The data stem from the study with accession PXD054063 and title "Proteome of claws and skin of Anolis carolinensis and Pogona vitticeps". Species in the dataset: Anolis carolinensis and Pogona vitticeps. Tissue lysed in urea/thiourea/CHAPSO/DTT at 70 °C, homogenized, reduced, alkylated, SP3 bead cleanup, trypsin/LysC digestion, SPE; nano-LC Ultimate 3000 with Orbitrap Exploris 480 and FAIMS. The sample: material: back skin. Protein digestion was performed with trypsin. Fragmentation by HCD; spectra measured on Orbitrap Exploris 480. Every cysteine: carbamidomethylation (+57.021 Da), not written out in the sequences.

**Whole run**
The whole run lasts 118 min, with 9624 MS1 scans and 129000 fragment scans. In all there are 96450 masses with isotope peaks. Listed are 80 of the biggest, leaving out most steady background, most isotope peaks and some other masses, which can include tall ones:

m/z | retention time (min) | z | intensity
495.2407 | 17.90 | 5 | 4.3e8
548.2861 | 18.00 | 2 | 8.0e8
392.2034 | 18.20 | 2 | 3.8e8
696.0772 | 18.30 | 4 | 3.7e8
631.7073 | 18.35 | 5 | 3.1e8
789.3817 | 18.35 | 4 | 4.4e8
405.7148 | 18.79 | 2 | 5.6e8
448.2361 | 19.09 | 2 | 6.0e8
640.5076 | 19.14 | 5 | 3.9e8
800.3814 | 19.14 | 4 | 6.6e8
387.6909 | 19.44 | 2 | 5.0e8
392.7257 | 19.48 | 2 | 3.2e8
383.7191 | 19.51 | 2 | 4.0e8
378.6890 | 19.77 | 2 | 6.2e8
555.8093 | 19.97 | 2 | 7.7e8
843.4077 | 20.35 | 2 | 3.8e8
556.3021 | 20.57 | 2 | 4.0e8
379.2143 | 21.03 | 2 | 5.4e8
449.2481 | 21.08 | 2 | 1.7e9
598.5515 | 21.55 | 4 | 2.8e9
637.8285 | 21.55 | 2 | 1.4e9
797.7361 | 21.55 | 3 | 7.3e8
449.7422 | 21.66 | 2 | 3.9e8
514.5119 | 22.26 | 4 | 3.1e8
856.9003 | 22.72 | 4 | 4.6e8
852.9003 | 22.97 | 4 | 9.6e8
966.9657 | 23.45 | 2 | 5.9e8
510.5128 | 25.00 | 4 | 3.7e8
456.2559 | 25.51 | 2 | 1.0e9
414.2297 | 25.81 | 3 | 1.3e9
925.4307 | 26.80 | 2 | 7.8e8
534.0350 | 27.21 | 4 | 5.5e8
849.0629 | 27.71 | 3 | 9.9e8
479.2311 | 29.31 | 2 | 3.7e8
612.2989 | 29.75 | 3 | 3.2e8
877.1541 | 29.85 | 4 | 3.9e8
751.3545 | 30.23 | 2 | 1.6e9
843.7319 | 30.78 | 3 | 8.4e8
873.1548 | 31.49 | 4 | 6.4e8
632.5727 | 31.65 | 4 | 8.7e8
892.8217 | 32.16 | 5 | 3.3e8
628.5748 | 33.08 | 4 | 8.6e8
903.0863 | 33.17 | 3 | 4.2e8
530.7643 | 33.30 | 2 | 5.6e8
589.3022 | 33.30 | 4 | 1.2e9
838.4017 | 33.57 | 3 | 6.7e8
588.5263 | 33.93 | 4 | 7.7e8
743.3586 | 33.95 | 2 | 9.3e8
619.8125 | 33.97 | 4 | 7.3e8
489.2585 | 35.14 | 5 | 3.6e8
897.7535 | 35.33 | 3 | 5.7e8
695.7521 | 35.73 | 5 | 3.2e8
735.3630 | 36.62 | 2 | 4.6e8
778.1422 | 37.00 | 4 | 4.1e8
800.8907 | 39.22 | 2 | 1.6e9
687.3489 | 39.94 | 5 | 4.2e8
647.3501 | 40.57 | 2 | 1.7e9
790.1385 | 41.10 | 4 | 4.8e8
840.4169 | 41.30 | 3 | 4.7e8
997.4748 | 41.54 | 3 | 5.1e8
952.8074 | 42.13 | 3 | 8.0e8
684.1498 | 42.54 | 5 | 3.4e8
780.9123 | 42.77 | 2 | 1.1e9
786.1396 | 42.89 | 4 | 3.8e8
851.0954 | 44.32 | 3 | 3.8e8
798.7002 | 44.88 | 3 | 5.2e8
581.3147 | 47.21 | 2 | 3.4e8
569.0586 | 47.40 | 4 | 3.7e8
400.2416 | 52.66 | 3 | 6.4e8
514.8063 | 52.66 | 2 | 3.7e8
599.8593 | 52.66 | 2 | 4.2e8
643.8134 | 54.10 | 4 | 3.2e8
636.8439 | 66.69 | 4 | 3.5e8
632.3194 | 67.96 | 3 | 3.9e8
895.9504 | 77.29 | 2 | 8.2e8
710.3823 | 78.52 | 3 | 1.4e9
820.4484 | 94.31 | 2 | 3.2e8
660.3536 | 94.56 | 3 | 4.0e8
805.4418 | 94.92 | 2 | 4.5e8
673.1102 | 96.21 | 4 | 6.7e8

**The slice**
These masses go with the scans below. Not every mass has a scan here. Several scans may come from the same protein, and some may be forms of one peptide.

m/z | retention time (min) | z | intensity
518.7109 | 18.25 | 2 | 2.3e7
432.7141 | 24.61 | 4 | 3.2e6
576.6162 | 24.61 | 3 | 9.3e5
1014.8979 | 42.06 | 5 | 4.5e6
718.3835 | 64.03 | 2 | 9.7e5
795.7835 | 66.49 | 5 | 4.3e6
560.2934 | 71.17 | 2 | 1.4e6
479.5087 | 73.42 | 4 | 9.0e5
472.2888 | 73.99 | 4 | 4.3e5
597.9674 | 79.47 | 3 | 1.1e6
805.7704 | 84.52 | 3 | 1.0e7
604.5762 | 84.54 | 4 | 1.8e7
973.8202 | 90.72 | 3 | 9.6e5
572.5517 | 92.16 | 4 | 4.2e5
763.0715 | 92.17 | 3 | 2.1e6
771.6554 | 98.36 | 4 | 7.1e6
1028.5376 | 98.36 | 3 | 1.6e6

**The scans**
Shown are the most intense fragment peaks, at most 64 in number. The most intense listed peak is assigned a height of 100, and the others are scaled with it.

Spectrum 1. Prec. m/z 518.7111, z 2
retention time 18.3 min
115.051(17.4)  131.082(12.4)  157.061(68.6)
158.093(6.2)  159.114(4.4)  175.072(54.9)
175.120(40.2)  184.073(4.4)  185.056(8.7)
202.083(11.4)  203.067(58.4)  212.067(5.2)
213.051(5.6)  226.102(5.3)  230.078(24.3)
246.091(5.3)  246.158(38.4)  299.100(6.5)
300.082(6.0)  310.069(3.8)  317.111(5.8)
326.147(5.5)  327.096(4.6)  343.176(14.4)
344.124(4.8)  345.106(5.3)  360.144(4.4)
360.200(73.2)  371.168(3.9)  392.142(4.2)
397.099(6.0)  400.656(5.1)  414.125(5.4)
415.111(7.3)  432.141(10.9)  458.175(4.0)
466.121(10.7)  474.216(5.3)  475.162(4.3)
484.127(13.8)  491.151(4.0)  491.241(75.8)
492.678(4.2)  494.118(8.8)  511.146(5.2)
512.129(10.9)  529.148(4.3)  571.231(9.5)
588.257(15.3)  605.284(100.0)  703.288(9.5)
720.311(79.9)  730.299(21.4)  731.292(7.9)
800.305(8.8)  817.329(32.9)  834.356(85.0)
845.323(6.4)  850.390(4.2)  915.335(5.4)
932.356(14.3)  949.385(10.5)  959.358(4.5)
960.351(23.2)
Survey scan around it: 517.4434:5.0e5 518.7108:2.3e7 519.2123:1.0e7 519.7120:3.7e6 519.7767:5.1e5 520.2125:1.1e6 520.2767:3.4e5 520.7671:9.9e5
Labelled peaks:
y1-NH3	158.093
a2	175.072
y1	175.120
b2-H2O	185.056
int(DN-CO)	202.083
b2	203.067
int(DN)	230.078
int(NM)	246.091
y2	246.158
b3-H2O	299.100
b3-NH3	300.082
b3	317.111
y3-NH3	343.176
int(NDN)	344.124
int(DND)	345.106
y3	360.200
b4-H2O	414.125
b4-NH3	415.111
b4	432.141
y4-NH3	474.216
int(NDNM)	475.162
y4	491.241
y5-NH3	588.257
y5	605.284
y6-NH3	703.288
y6	720.311
y7-NH3	817.329
y7	834.356
y8-NH3	932.356
y8	949.385
Suggested sequence: SDNDNMNAR, probability 99%
Protein: Collagen alpha-2(VI) chain isoform X1 (COL6A2, A0A6J0VF06)

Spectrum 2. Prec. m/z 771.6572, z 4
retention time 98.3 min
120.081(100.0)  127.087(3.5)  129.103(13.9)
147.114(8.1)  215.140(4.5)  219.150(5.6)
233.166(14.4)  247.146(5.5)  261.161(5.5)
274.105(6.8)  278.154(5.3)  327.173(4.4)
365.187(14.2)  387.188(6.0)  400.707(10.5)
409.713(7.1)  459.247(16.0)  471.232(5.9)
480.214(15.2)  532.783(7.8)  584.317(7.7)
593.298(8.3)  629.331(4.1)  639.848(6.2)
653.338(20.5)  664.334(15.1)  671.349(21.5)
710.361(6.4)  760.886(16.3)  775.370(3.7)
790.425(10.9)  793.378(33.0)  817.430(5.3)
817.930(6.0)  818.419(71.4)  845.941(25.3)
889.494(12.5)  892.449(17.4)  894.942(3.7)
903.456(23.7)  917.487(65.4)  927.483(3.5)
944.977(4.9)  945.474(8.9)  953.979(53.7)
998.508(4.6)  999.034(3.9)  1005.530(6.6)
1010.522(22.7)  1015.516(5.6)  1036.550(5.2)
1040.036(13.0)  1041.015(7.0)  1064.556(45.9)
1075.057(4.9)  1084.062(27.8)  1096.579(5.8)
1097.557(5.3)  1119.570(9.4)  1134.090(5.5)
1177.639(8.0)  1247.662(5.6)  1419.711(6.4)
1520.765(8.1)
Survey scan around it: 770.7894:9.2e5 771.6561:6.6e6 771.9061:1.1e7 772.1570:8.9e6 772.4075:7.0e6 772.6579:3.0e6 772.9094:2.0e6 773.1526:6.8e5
Labelled peaks:
Imm-F	120.081
y1-H2O	129.103
y1	147.114
int(IT)	215.140
int(FV-CO)	219.150
int(FI-CO)	233.166
int(FV)	247.146
int(FI)	261.161
int(TDG)	274.105
y2	278.154
b6-H2O(2+)	327.173
y3	365.187
int(ITDG)	387.188
b7-H2O(2+)	400.707
b7(2+)	409.713
b8(2+)	459.247
b4	471.232
y4	480.214
b9(2+)	532.783
b5	584.317
y5	593.298
b11(2+)	639.848
b6-H2O	653.338
y6	664.334
b6	671.349
y13(2+)	710.361
y14(2+)	760.886
y7-H2O	775.370
a7	790.425
y7	793.378
y15(2+)	817.430
y15(2+) iso1	817.930
b7	818.419
y16(2+)	845.941
a8	889.494
y8	892.449
y17-NH3(2+)	894.942
y17(2+)	903.456
b8	917.487
y18-H2O(2+)	944.977
y18-H2O(2+) iso1	945.474
y18(2+)	953.979
y9	1005.530
y19(2+)	1010.522
b19(2+)	1040.036
b9	1064.556
y20-H2O(2+)	1075.057
y20(2+)	1084.062
b20(2+)	1096.579
y10	1119.570
b10	1177.639
y11	1247.662
y13	1419.711
y14	1520.765
Suggested sequence: RNAELSFVFITDGITGDKNLVEAIDSMK, probability 90%
Protein: Collagen alpha-2(VI) chain isoform X1 (COL6A2, A0A6J0VF06)

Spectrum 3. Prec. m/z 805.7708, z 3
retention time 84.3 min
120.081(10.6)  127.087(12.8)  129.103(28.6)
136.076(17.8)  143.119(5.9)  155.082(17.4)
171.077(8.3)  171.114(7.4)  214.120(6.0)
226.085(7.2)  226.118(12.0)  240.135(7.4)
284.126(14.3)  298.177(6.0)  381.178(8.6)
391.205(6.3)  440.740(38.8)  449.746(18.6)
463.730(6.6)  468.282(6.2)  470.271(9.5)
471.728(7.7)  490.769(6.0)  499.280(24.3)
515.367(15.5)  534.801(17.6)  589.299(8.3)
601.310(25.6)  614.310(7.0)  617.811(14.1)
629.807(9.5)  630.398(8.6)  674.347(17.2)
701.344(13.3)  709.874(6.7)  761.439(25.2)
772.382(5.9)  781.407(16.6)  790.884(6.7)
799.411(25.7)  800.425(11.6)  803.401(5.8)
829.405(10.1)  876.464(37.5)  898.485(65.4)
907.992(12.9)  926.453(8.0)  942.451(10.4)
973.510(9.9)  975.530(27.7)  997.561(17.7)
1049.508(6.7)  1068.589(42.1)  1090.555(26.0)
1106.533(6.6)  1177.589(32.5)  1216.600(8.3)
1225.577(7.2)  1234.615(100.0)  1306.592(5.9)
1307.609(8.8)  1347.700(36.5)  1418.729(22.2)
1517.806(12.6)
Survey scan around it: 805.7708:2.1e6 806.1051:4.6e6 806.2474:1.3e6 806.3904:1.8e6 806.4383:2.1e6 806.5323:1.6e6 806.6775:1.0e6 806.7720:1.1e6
Labelled peaks:
y1-H2O	129.103
int(VA-CO)	143.119
int(VA)	171.114
int(NV)	214.120
b2-NH3	240.135
int(PTV)	298.177
b7-H2O(2+)	391.205
b8-H2O(2+)	440.740
b8(2+)	449.746
int(PTVVA)	468.282
b4	470.271
b9-NH3(2+)	490.769
b9(2+)	499.280
y4	515.367
b10(2+)	534.801
y10(2+)	589.299
b5	601.310
y11(2+)	617.811
y5	630.398
y12(2+)	674.347
y13(2+)	709.874
y6	761.439
b7-H2O	781.407
b7	799.411
y15-NH3(2+)	800.425
y7	876.464
b8	898.485
y17(2+)	907.992
b18-NH3(2+)	942.451
y18(2+)	973.510
y8	975.530
b9	997.561
b10	1068.589
y9	1090.555
y10	1177.589
y11-H2O	1216.600
y11	1234.615
y12	1347.700
y13	1418.729
y14	1517.806
Suggested sequence: KQNVMPTVVALGSDVDMDVLRK, probability 99%
Protein: Collagen alpha-2(VI) chain isoform X1 (COL6A2, A0A6J0VF06)

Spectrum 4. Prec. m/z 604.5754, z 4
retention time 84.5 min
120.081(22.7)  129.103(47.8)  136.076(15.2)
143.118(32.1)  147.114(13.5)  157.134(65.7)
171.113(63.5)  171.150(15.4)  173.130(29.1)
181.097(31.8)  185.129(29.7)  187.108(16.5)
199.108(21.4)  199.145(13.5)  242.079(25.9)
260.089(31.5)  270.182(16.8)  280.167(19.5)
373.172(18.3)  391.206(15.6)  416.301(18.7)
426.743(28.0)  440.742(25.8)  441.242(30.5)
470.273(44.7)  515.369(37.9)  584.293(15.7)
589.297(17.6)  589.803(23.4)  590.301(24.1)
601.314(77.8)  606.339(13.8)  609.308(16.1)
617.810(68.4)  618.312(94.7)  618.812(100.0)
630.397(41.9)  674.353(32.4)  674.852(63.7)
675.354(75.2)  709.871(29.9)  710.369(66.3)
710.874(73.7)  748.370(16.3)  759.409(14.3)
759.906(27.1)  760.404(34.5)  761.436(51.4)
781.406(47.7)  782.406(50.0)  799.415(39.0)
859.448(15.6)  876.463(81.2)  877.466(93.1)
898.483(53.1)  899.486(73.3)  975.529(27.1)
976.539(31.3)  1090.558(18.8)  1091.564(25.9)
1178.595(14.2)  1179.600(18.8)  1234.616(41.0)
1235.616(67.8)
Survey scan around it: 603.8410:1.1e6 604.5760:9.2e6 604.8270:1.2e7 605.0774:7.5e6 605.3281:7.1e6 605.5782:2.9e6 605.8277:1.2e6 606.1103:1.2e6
The same neutral mass as scan 3, in a different charge state and at about the same time. The peaks in common include scan 3's y7, y8, y9, y10(2+), y11, y11(2+), y12(2+) and y13(2+).
Labelled peaks:
b2-H2O(2+)	120.081
y1-H2O	129.103
y1	147.114
int(GSD-H2O)	242.079
int(GSD)	260.089
int(VVA)	270.182
int(LGSD)	373.172
b7-H2O(2+)	391.206
y3	416.301
b8-H2O(2+)	440.742
b4	470.273
y4	515.369
b5-NH3	584.293
y10(2+)	589.297
y10(2+) iso1	589.803
y10(2+) iso2	590.301
b5	601.314
y11(2+)	617.810
y11(2+) iso1	618.312
y11(2+) iso2	618.812
y5	630.397
y12(2+)	674.353
y13(2+)	709.871
y14(2+)	759.409
y6	761.436
b7-H2O	781.406
b7	799.415
y7	876.463
b8	898.483
y8	975.529
y8 iso1	976.539
y9	1090.558
y11	1234.616
Suggested sequence: KQNVMPTVVALGSDVDMDVLRK, probability 99%
Protein: Collagen alpha-2(VI) chain isoform X1 (COL6A2, A0A6J0VF06)

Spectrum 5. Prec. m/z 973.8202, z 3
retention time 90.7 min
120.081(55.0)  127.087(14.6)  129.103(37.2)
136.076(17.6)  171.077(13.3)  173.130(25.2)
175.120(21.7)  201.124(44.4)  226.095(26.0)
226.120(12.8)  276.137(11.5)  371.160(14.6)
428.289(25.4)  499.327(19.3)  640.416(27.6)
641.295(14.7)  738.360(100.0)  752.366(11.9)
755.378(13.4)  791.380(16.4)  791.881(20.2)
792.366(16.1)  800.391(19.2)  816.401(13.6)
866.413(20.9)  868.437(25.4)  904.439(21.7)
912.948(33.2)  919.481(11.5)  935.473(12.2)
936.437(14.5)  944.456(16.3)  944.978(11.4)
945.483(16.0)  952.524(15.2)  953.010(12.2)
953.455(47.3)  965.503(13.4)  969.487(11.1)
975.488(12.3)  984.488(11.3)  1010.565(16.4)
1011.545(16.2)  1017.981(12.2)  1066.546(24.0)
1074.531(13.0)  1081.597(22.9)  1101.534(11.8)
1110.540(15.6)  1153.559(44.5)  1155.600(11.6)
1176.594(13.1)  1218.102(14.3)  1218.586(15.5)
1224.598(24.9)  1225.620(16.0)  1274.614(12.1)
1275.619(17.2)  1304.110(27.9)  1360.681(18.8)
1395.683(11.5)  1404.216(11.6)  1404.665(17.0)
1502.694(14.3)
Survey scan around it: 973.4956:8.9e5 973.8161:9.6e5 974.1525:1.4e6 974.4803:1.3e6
Labelled peaks:
Imm-F	120.081
Imm-Y	136.076
a2	173.130
y1	175.120
b2	201.124
int(QP)	226.120
int(FQ)	276.137
y5	641.295
y6	738.360
y7	866.413
b9-NH3	868.437
y8-NH3	936.437
y16(2+)	944.456
y8	953.455
b18-NH3(2+)	975.488
y17(2+)	1017.981
y9	1066.546
y18(2+)	1074.531
y19-NH3(2+)	1101.534
y10	1153.559
y11	1224.598
y13	1502.694
Suggested sequence: ISLGDQSAIFQEKDYASLSQPGFFDR, probability 99%
Protein: Collagen alpha-2(VI) chain isoform X1 (COL6A2, A0A6J0VF06)

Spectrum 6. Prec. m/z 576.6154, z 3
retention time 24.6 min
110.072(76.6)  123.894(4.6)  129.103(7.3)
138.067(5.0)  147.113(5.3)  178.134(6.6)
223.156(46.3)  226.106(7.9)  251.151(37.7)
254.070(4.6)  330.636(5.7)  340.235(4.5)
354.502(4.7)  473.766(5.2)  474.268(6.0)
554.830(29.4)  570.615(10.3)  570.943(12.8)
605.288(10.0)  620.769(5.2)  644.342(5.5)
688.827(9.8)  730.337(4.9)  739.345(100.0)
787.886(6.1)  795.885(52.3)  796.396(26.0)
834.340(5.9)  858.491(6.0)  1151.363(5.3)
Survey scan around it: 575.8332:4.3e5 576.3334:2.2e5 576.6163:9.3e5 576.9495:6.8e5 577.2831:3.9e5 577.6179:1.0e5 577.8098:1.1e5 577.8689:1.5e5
Labelled peaks:
Imm-H	110.072
a2	223.156
b2	251.151
precursor-H2O(3+)	570.615
precursor-NH3(3+)	570.943
y5	605.288
y12(2+)	688.827
y13-H2O(2+)	730.337
y13(2+)	739.345
y14(2+)	795.885
y7	834.340
Suggested sequence: HLTLARSDNDNMNAR, probability 90%
Protein: Collagen alpha-2(VI) chain isoform X1 (COL6A2, A0A6J0VF06)

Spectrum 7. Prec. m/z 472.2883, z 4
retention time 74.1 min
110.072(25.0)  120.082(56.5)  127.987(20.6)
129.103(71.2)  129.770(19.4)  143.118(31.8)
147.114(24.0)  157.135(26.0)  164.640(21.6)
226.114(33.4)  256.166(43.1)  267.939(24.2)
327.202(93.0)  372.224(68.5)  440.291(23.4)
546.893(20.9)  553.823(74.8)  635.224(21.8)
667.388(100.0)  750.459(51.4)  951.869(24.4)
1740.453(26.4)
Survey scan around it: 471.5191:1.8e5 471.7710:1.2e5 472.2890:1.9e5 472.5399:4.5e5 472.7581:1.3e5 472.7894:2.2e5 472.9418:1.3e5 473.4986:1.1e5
Labelled peaks:
Imm-H	110.072
y1-H2O	129.103
y1	147.114
a2	157.135
b3	256.166
b4	327.202
y4	372.224
b5	440.291
y10(2+)	553.823
y13(2+)	667.388
y7	750.459
Suggested sequence: LAAAILGGIDQIHIKPGAK, probability 90%
Protein: rRNA 2'-O-methyltransferase fibrillarin (FBL, A0ABM5ER52)

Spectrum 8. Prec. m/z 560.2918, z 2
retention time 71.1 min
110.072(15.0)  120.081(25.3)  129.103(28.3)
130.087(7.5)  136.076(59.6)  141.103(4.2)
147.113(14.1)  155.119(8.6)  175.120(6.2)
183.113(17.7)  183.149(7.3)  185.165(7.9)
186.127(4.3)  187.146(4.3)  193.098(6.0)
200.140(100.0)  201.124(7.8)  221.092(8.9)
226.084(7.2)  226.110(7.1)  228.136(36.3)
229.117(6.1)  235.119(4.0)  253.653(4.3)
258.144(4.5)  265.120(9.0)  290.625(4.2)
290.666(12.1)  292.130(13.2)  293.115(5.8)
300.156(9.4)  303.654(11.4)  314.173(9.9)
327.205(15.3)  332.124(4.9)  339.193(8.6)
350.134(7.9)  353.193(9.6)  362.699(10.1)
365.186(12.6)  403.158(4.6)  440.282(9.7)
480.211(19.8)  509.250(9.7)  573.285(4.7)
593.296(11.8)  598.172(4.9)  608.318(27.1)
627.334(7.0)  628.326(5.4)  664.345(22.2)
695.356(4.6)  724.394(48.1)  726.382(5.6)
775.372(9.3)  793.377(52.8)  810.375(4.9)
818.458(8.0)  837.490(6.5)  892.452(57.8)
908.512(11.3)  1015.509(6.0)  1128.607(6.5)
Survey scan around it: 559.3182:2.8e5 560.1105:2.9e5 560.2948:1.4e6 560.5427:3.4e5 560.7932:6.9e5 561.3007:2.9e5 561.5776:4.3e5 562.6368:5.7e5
Compared with scan 2, the neutral mass is about 1964.03 Da lighter. Recurring here: scan 2's y1, y3, y4, y5, y6, y7 and y8.
Labelled peaks:
y1-H2O	129.103
y1-NH3	130.087
y1	147.113
a2	200.140
int(VE-CO)	201.124
b2	228.136
int(VE)	229.117
int(VEA)	300.156
int(EAI)	314.173
b3	327.205
y3	365.186
y4	480.211
y5	593.296
y6	664.345
y7-H2O	775.372
y7	793.377
y8	892.452
Suggested sequence: NLVEAIDSMK, probability 99%
Protein: Collagen alpha-2(VI) chain isoform X1 (COL6A2, A0A6J0VF06)

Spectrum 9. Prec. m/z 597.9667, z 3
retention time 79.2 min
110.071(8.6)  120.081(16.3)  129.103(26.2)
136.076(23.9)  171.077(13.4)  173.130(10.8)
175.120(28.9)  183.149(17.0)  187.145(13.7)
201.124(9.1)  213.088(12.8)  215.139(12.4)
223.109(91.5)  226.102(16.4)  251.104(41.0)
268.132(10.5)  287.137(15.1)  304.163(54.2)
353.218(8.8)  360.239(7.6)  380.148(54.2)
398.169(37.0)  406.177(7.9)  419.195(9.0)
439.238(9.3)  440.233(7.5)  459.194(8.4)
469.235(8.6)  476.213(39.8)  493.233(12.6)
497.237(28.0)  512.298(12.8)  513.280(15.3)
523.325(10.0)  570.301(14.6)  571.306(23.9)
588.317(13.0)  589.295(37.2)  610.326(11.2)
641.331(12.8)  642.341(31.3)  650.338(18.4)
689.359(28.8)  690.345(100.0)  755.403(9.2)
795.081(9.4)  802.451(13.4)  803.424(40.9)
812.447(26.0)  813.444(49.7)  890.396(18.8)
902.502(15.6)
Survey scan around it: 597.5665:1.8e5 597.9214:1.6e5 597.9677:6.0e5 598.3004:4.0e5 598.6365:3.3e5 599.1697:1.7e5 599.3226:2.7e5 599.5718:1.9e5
Labelled peaks: -
Suggested sequence: no confident match

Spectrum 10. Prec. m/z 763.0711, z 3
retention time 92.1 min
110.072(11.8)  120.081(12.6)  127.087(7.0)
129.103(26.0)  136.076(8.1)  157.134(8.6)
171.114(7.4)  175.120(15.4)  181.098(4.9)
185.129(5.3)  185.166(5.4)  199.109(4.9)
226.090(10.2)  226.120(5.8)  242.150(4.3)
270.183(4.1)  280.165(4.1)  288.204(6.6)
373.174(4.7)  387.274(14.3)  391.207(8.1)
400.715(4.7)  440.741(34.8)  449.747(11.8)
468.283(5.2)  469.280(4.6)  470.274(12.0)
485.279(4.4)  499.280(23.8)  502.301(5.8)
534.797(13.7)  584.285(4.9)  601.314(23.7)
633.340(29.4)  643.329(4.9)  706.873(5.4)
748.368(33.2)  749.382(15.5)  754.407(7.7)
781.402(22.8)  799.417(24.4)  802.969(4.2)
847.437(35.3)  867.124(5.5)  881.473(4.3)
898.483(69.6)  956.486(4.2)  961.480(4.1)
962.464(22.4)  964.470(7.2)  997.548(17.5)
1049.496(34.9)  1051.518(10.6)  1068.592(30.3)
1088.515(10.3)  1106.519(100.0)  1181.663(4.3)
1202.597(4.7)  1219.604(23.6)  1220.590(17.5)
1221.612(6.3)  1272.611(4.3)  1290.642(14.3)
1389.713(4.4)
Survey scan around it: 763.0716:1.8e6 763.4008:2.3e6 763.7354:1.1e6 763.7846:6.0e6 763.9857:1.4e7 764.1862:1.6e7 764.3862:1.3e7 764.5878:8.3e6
Against scan 4, this peptide measures about 128.08 Da lighter. The peaks in common include scan 4's b4, b5, b7 and b8. Shifted by that mass: that scan's y6 to 633.340 (y5 here), y7 to 748.368 (y6 here), y8 to 847.437 (y7 here), y9 to 962.464 (y8 here), y11 to 1106.519 (y10 here).
Labelled peaks:
int(AL-CO)	157.134
int(VA)	171.114
y1	175.120
int(PT-H2O)	181.098
int(AL)	185.129
int(PT)	199.109
int(ALG)	242.150
int(VVA)	270.183
y2	288.204
int(LGSD)	373.174
y3	387.274
b7-H2O(2+)	391.207
b8-H2O(2+)	440.741
b8(2+)	449.747
int(PTVVA)	468.283
b4	470.274
y4-NH3	485.279
b9(2+)	499.280
y4	502.301
b10(2+)	534.797
b5-NH3	584.285
b5	601.314
y5	633.340
y6	748.368
b7-H2O	781.402
b7	799.417
y7	847.437
b8	898.483
y8	962.464
b9	997.548
y9	1049.496
b10	1068.592
y10-H2O	1088.515
y10	1106.519
y11	1219.604
y12	1290.642
y13	1389.713
Suggested sequence: KQNVMPTVVALGSDVDMDVLR, probability 99%
Protein: Collagen alpha-2(VI) chain isoform X1 (COL6A2, A0A6J0VF06)

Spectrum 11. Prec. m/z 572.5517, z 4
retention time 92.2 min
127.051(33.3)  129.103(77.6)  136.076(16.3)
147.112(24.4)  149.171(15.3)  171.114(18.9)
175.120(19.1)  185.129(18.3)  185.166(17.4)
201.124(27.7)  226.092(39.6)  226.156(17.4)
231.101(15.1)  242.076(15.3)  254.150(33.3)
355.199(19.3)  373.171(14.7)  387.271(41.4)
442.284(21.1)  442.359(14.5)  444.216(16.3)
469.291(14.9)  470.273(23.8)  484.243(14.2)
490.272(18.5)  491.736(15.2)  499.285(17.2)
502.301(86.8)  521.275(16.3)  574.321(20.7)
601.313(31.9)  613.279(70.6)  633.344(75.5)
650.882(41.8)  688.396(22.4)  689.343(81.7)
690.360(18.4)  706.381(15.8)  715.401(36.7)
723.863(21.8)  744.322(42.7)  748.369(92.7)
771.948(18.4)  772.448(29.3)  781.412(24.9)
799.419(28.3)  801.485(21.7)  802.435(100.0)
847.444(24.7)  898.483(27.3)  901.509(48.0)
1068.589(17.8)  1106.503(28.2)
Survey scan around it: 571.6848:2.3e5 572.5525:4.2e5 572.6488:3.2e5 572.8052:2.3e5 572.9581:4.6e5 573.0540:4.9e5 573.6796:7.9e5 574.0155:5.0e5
Same neutral mass as scan 10, at another charge and at about the same time. The peaks in common include that scan's b10, y1, y3, y4, y5, y6, y7 and y10.
Labelled peaks:
y1	175.120
int(LGSD)	373.171
y3	387.271
b4	470.273
b9-H2O(2+)	490.272
b9(2+)	499.285
y4	502.301
b5	601.313
y5	633.344
y6	748.369
b7-H2O	781.412
b7	799.419
y7	847.444
b8	898.483
b10	1068.589
y10	1106.503
Suggested sequence: KQNVMPTVVALGSDVDMDVLR, probability 99%
Protein: Collagen alpha-2(VI) chain isoform X1 (COL6A2, A0A6J0VF06)

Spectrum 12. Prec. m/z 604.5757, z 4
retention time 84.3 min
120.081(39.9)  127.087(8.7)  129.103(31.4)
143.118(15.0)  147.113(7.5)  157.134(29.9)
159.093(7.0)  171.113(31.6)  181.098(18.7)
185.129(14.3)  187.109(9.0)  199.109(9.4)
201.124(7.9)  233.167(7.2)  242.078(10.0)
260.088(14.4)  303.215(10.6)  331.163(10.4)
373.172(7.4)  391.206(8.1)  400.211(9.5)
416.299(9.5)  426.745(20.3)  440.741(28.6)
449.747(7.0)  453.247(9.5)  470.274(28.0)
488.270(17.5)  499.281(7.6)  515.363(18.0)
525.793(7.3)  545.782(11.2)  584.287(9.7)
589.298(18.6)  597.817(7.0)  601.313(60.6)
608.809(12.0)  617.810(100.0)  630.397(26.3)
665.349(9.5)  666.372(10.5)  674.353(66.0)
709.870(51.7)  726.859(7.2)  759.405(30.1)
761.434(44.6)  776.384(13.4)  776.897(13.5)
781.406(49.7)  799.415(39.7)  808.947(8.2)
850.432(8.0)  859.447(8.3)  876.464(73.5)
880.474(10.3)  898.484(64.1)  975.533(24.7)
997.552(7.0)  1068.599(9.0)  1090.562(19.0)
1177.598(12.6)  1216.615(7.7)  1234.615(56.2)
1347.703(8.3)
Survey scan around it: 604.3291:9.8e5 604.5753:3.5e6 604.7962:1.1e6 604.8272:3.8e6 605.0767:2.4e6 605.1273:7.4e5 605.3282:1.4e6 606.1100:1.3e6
The same precursor as scan 4 and at about the same time. The peaks in common include that scan's y8, y9, y10(2+), y11, y11(2+), y12(2+), y13(2+) and y14(2+).
Labelled peaks:
b2-H2O(2+)	120.081
y1-H2O	129.103
int(VA-CO)	143.118
y1	147.113
int(AL-CO)	157.134
int(VA)	171.113
int(PT-H2O)	181.098
int(AL)	185.129
int(PT)	199.109
int(TV)	201.124
int(GSD-H2O)	242.078
int(GSD)	260.088
y2	303.215
int(LGSD)	373.172
b7-H2O(2+)	391.206
b7(2+)	400.211
y3	416.299
b8-H2O(2+)	440.741
b8(2+)	449.747
b4-NH3	453.247
b4	470.274
y8(2+)	488.270
b9(2+)	499.281
y4	515.363
b10-H2O(2+)	525.793
y9(2+)	545.782
b5-NH3	584.287
y10(2+)	589.298
b5	601.313
y11-H2O(2+)	608.809
y11(2+)	617.810
y5	630.397
y12-H2O(2+)	665.349
y12(2+)	674.353
y13(2+)	709.870
y14(2+)	759.405
y6	761.434
b7-H2O	781.406
b7	799.415
y15(2+)	808.947
y7	876.464
b8-H2O	880.474
b8	898.484
y8	975.533
b9	997.552
b10	1068.599
y9	1090.562
y10	1177.598
y11-H2O	1216.615
y11	1234.615
y12	1347.703
Suggested sequence: KQNVMPTVVALGSDVDMDVLRK, probability 99%
Protein: Collagen alpha-2(VI) chain isoform X1 (COL6A2, A0A6J0VF06)

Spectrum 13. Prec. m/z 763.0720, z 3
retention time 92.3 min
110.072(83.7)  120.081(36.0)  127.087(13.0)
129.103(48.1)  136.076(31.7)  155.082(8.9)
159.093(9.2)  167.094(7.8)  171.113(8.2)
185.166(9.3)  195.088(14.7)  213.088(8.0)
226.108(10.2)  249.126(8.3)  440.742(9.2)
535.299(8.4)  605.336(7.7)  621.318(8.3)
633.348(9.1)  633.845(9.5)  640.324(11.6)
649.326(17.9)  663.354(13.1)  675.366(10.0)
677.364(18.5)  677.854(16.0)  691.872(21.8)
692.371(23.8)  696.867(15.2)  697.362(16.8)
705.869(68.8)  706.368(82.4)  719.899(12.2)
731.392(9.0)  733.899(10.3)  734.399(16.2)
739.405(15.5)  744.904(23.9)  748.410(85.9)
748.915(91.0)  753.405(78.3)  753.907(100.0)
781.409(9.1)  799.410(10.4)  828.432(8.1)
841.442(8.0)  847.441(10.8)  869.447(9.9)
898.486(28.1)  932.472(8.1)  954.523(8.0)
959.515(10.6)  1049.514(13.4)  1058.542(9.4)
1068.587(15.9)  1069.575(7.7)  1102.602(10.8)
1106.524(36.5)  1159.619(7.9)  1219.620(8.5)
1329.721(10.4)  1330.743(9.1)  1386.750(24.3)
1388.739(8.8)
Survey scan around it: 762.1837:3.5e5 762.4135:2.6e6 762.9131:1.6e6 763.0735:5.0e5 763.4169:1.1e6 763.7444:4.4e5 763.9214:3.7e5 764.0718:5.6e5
Same precursor as scan 10 and at about the same time. Shared peaks include that scan's b7, b8, b10, y5, y7, y9, y10 and y11.
Labelled peaks:
b2-H2O(2+)	120.081
b8-H2O(2+)	440.742
y5	633.348
b13(2+)	663.354
y14(2+)	744.904
b7-H2O	781.409
b7	799.410
y7	847.441
b8	898.486
y9	1049.514
b10	1068.587
y10	1106.524
y11	1219.620
Suggested sequence: KQNVMPTVVALGSDVDMDVLR, probability 90%
Protein: Collagen alpha-2(VI) chain isoform X1 (COL6A2, A0A6J0VF06)

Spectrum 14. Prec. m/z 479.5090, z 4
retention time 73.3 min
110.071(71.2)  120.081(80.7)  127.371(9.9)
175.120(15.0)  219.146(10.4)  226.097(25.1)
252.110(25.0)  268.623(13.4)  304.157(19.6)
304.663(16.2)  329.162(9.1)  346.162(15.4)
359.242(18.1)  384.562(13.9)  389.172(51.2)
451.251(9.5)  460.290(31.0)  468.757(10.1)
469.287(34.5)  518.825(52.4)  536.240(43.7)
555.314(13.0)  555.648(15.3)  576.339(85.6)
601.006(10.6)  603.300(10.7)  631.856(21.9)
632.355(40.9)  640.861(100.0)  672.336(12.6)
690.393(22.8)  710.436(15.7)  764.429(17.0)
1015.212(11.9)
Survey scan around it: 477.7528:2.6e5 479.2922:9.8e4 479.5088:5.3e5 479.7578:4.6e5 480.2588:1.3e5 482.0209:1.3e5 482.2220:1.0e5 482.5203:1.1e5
Labelled peaks:
Imm-H	110.071
Imm-F	120.081
y1	175.120
b2	252.110
b4(2+)	268.623
y3	359.242
y10(3+)	384.562
b3	389.172
y4	460.290
y8(2+)	469.287
y9(2+)	518.825
b4	536.240
y14(3+)	555.314
y14(3+) iso1	555.648
y10(2+)	576.339
b10(2+)	603.300
y11-H2O(2+)	631.856
y11-NH3(2+)	632.355
y11(2+)	640.861
y12(2+)	690.393
y6	710.436
Suggested sequence: [+43.0058]-AHHFVEDVARHLTLAR, probability 90%
Protein: Collagen alpha-2(VI) chain isoform X1 (COL6A2, A0A6J0VF06)

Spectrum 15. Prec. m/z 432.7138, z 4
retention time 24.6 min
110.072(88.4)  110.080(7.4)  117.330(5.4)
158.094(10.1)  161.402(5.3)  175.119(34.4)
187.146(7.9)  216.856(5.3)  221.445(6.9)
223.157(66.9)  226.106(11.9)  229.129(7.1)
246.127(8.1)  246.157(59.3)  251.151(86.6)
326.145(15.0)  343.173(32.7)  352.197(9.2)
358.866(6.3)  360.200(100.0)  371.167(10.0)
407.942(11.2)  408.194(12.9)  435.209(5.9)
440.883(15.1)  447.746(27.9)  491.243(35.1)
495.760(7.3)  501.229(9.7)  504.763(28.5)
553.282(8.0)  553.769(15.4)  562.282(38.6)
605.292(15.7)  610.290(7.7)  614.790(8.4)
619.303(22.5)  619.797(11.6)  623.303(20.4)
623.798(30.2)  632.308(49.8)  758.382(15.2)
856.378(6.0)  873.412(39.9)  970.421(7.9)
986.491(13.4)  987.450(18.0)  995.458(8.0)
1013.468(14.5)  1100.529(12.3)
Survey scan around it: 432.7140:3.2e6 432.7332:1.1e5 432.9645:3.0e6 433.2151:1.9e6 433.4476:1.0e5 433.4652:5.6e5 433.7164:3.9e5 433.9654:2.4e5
Relative to scan 1, the neutral mass is about 691.42 Da heavier. The peaks in common include that scan's y1, y2, y3, y4 and y5.
Labelled peaks:
Imm-H	110.072
y1-NH3	158.094
y1	175.119
a2	223.157
y2-NH3	229.129
y4(2+)	246.127
y2	246.157
b2	251.151
y3-NH3	343.173
b3	352.197
y3	360.200
b8(2+)	447.746
y4	491.243
b9-H2O(2+)	495.760
b9(2+)	504.763
b10-H2O(2+)	553.282
b10-NH3(2+)	553.769
b10(2+)	562.282
y5	605.292
b11-H2O(2+)	610.290
b11(2+)	619.303
Suggested sequence: HLTLARSDNDNMNAR, probability 99%
Protein: Collagen alpha-2(VI) chain isoform X1 (COL6A2, A0A6J0VF06)

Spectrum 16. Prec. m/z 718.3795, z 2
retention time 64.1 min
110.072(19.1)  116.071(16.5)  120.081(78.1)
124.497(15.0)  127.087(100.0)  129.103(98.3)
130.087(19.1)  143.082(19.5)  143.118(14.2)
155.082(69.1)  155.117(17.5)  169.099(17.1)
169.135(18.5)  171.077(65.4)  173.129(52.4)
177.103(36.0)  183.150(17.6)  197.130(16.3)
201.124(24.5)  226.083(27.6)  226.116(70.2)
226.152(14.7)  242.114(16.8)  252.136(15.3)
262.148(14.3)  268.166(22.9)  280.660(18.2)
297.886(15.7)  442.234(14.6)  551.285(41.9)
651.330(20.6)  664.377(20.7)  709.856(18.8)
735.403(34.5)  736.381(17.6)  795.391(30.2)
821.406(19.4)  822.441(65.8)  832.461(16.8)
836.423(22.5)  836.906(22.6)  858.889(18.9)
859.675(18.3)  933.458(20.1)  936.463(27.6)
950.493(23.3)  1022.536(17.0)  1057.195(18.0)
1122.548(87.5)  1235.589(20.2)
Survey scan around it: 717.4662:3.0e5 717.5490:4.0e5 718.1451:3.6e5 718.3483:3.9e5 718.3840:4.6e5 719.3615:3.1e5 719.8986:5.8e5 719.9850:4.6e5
Labelled peaks:
Imm-F	120.081
y1-H2O	129.103
y1-NH3	130.087
a2	173.129
b2	201.124
y4	551.285
y5	664.377
precursor-NH3(2+)	709.856
y6	735.403
y7	822.441
y8-NH3	933.458
y8	950.493
y10	1122.548
Suggested sequence: ISLGDQSAIFQEK, probability 99%
Protein: Collagen alpha-2(VI) chain isoform X1 (COL6A2, A0A6J0VF06)

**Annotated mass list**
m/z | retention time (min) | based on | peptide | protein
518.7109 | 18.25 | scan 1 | SDNDNMNAR | COL6A2
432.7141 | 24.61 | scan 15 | HLTLARSDNDNMNAR | COL6A2
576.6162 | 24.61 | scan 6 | HLTLARSDNDNMNAR | COL6A2
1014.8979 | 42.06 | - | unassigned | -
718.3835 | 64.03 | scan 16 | ISLGDQSAIFQEK | COL6A2
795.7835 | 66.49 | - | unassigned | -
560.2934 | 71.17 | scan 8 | NLVEAIDSMK | COL6A2
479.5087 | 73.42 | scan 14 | [+43.0058]-AHHFVEDVARHLTLAR | COL6A2
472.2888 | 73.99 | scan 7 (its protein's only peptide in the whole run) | LAAAILGGIDQIHIKPGAK | FBL (rests on one peptide)
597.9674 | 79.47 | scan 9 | unassigned | -
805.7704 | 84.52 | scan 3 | KQNVMPTVVALGSDVDMDVLRK | COL6A2
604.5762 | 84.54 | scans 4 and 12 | KQNVMPTVVALGSDVDMDVLRK | COL6A2
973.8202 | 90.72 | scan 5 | ISLGDQSAIFQEKDYASLSQPGFFDR | COL6A2
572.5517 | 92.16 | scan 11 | KQNVMPTVVALGSDVDMDVLR | COL6A2
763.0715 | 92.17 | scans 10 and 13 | KQNVMPTVVALGSDVDMDVLR | COL6A2
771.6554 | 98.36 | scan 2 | RNAELSFVFITDGITGDKNLVEAIDSMK | COL6A2
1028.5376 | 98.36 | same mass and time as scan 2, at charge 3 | RNAELSFVFITDGITGDKNLVEAIDSMK | COL6A2

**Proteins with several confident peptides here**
- Scans 1, 2, 3, 4, 5, 6, 8, 10, 11, 12, 13, 14, 15 and 16: 9 peptides of Collagen alpha-2(VI) chain isoform X1 (COL6A2, A0A6J0VF06). These scans cover residues 848-872 and 937-1012 of its 1018 residues.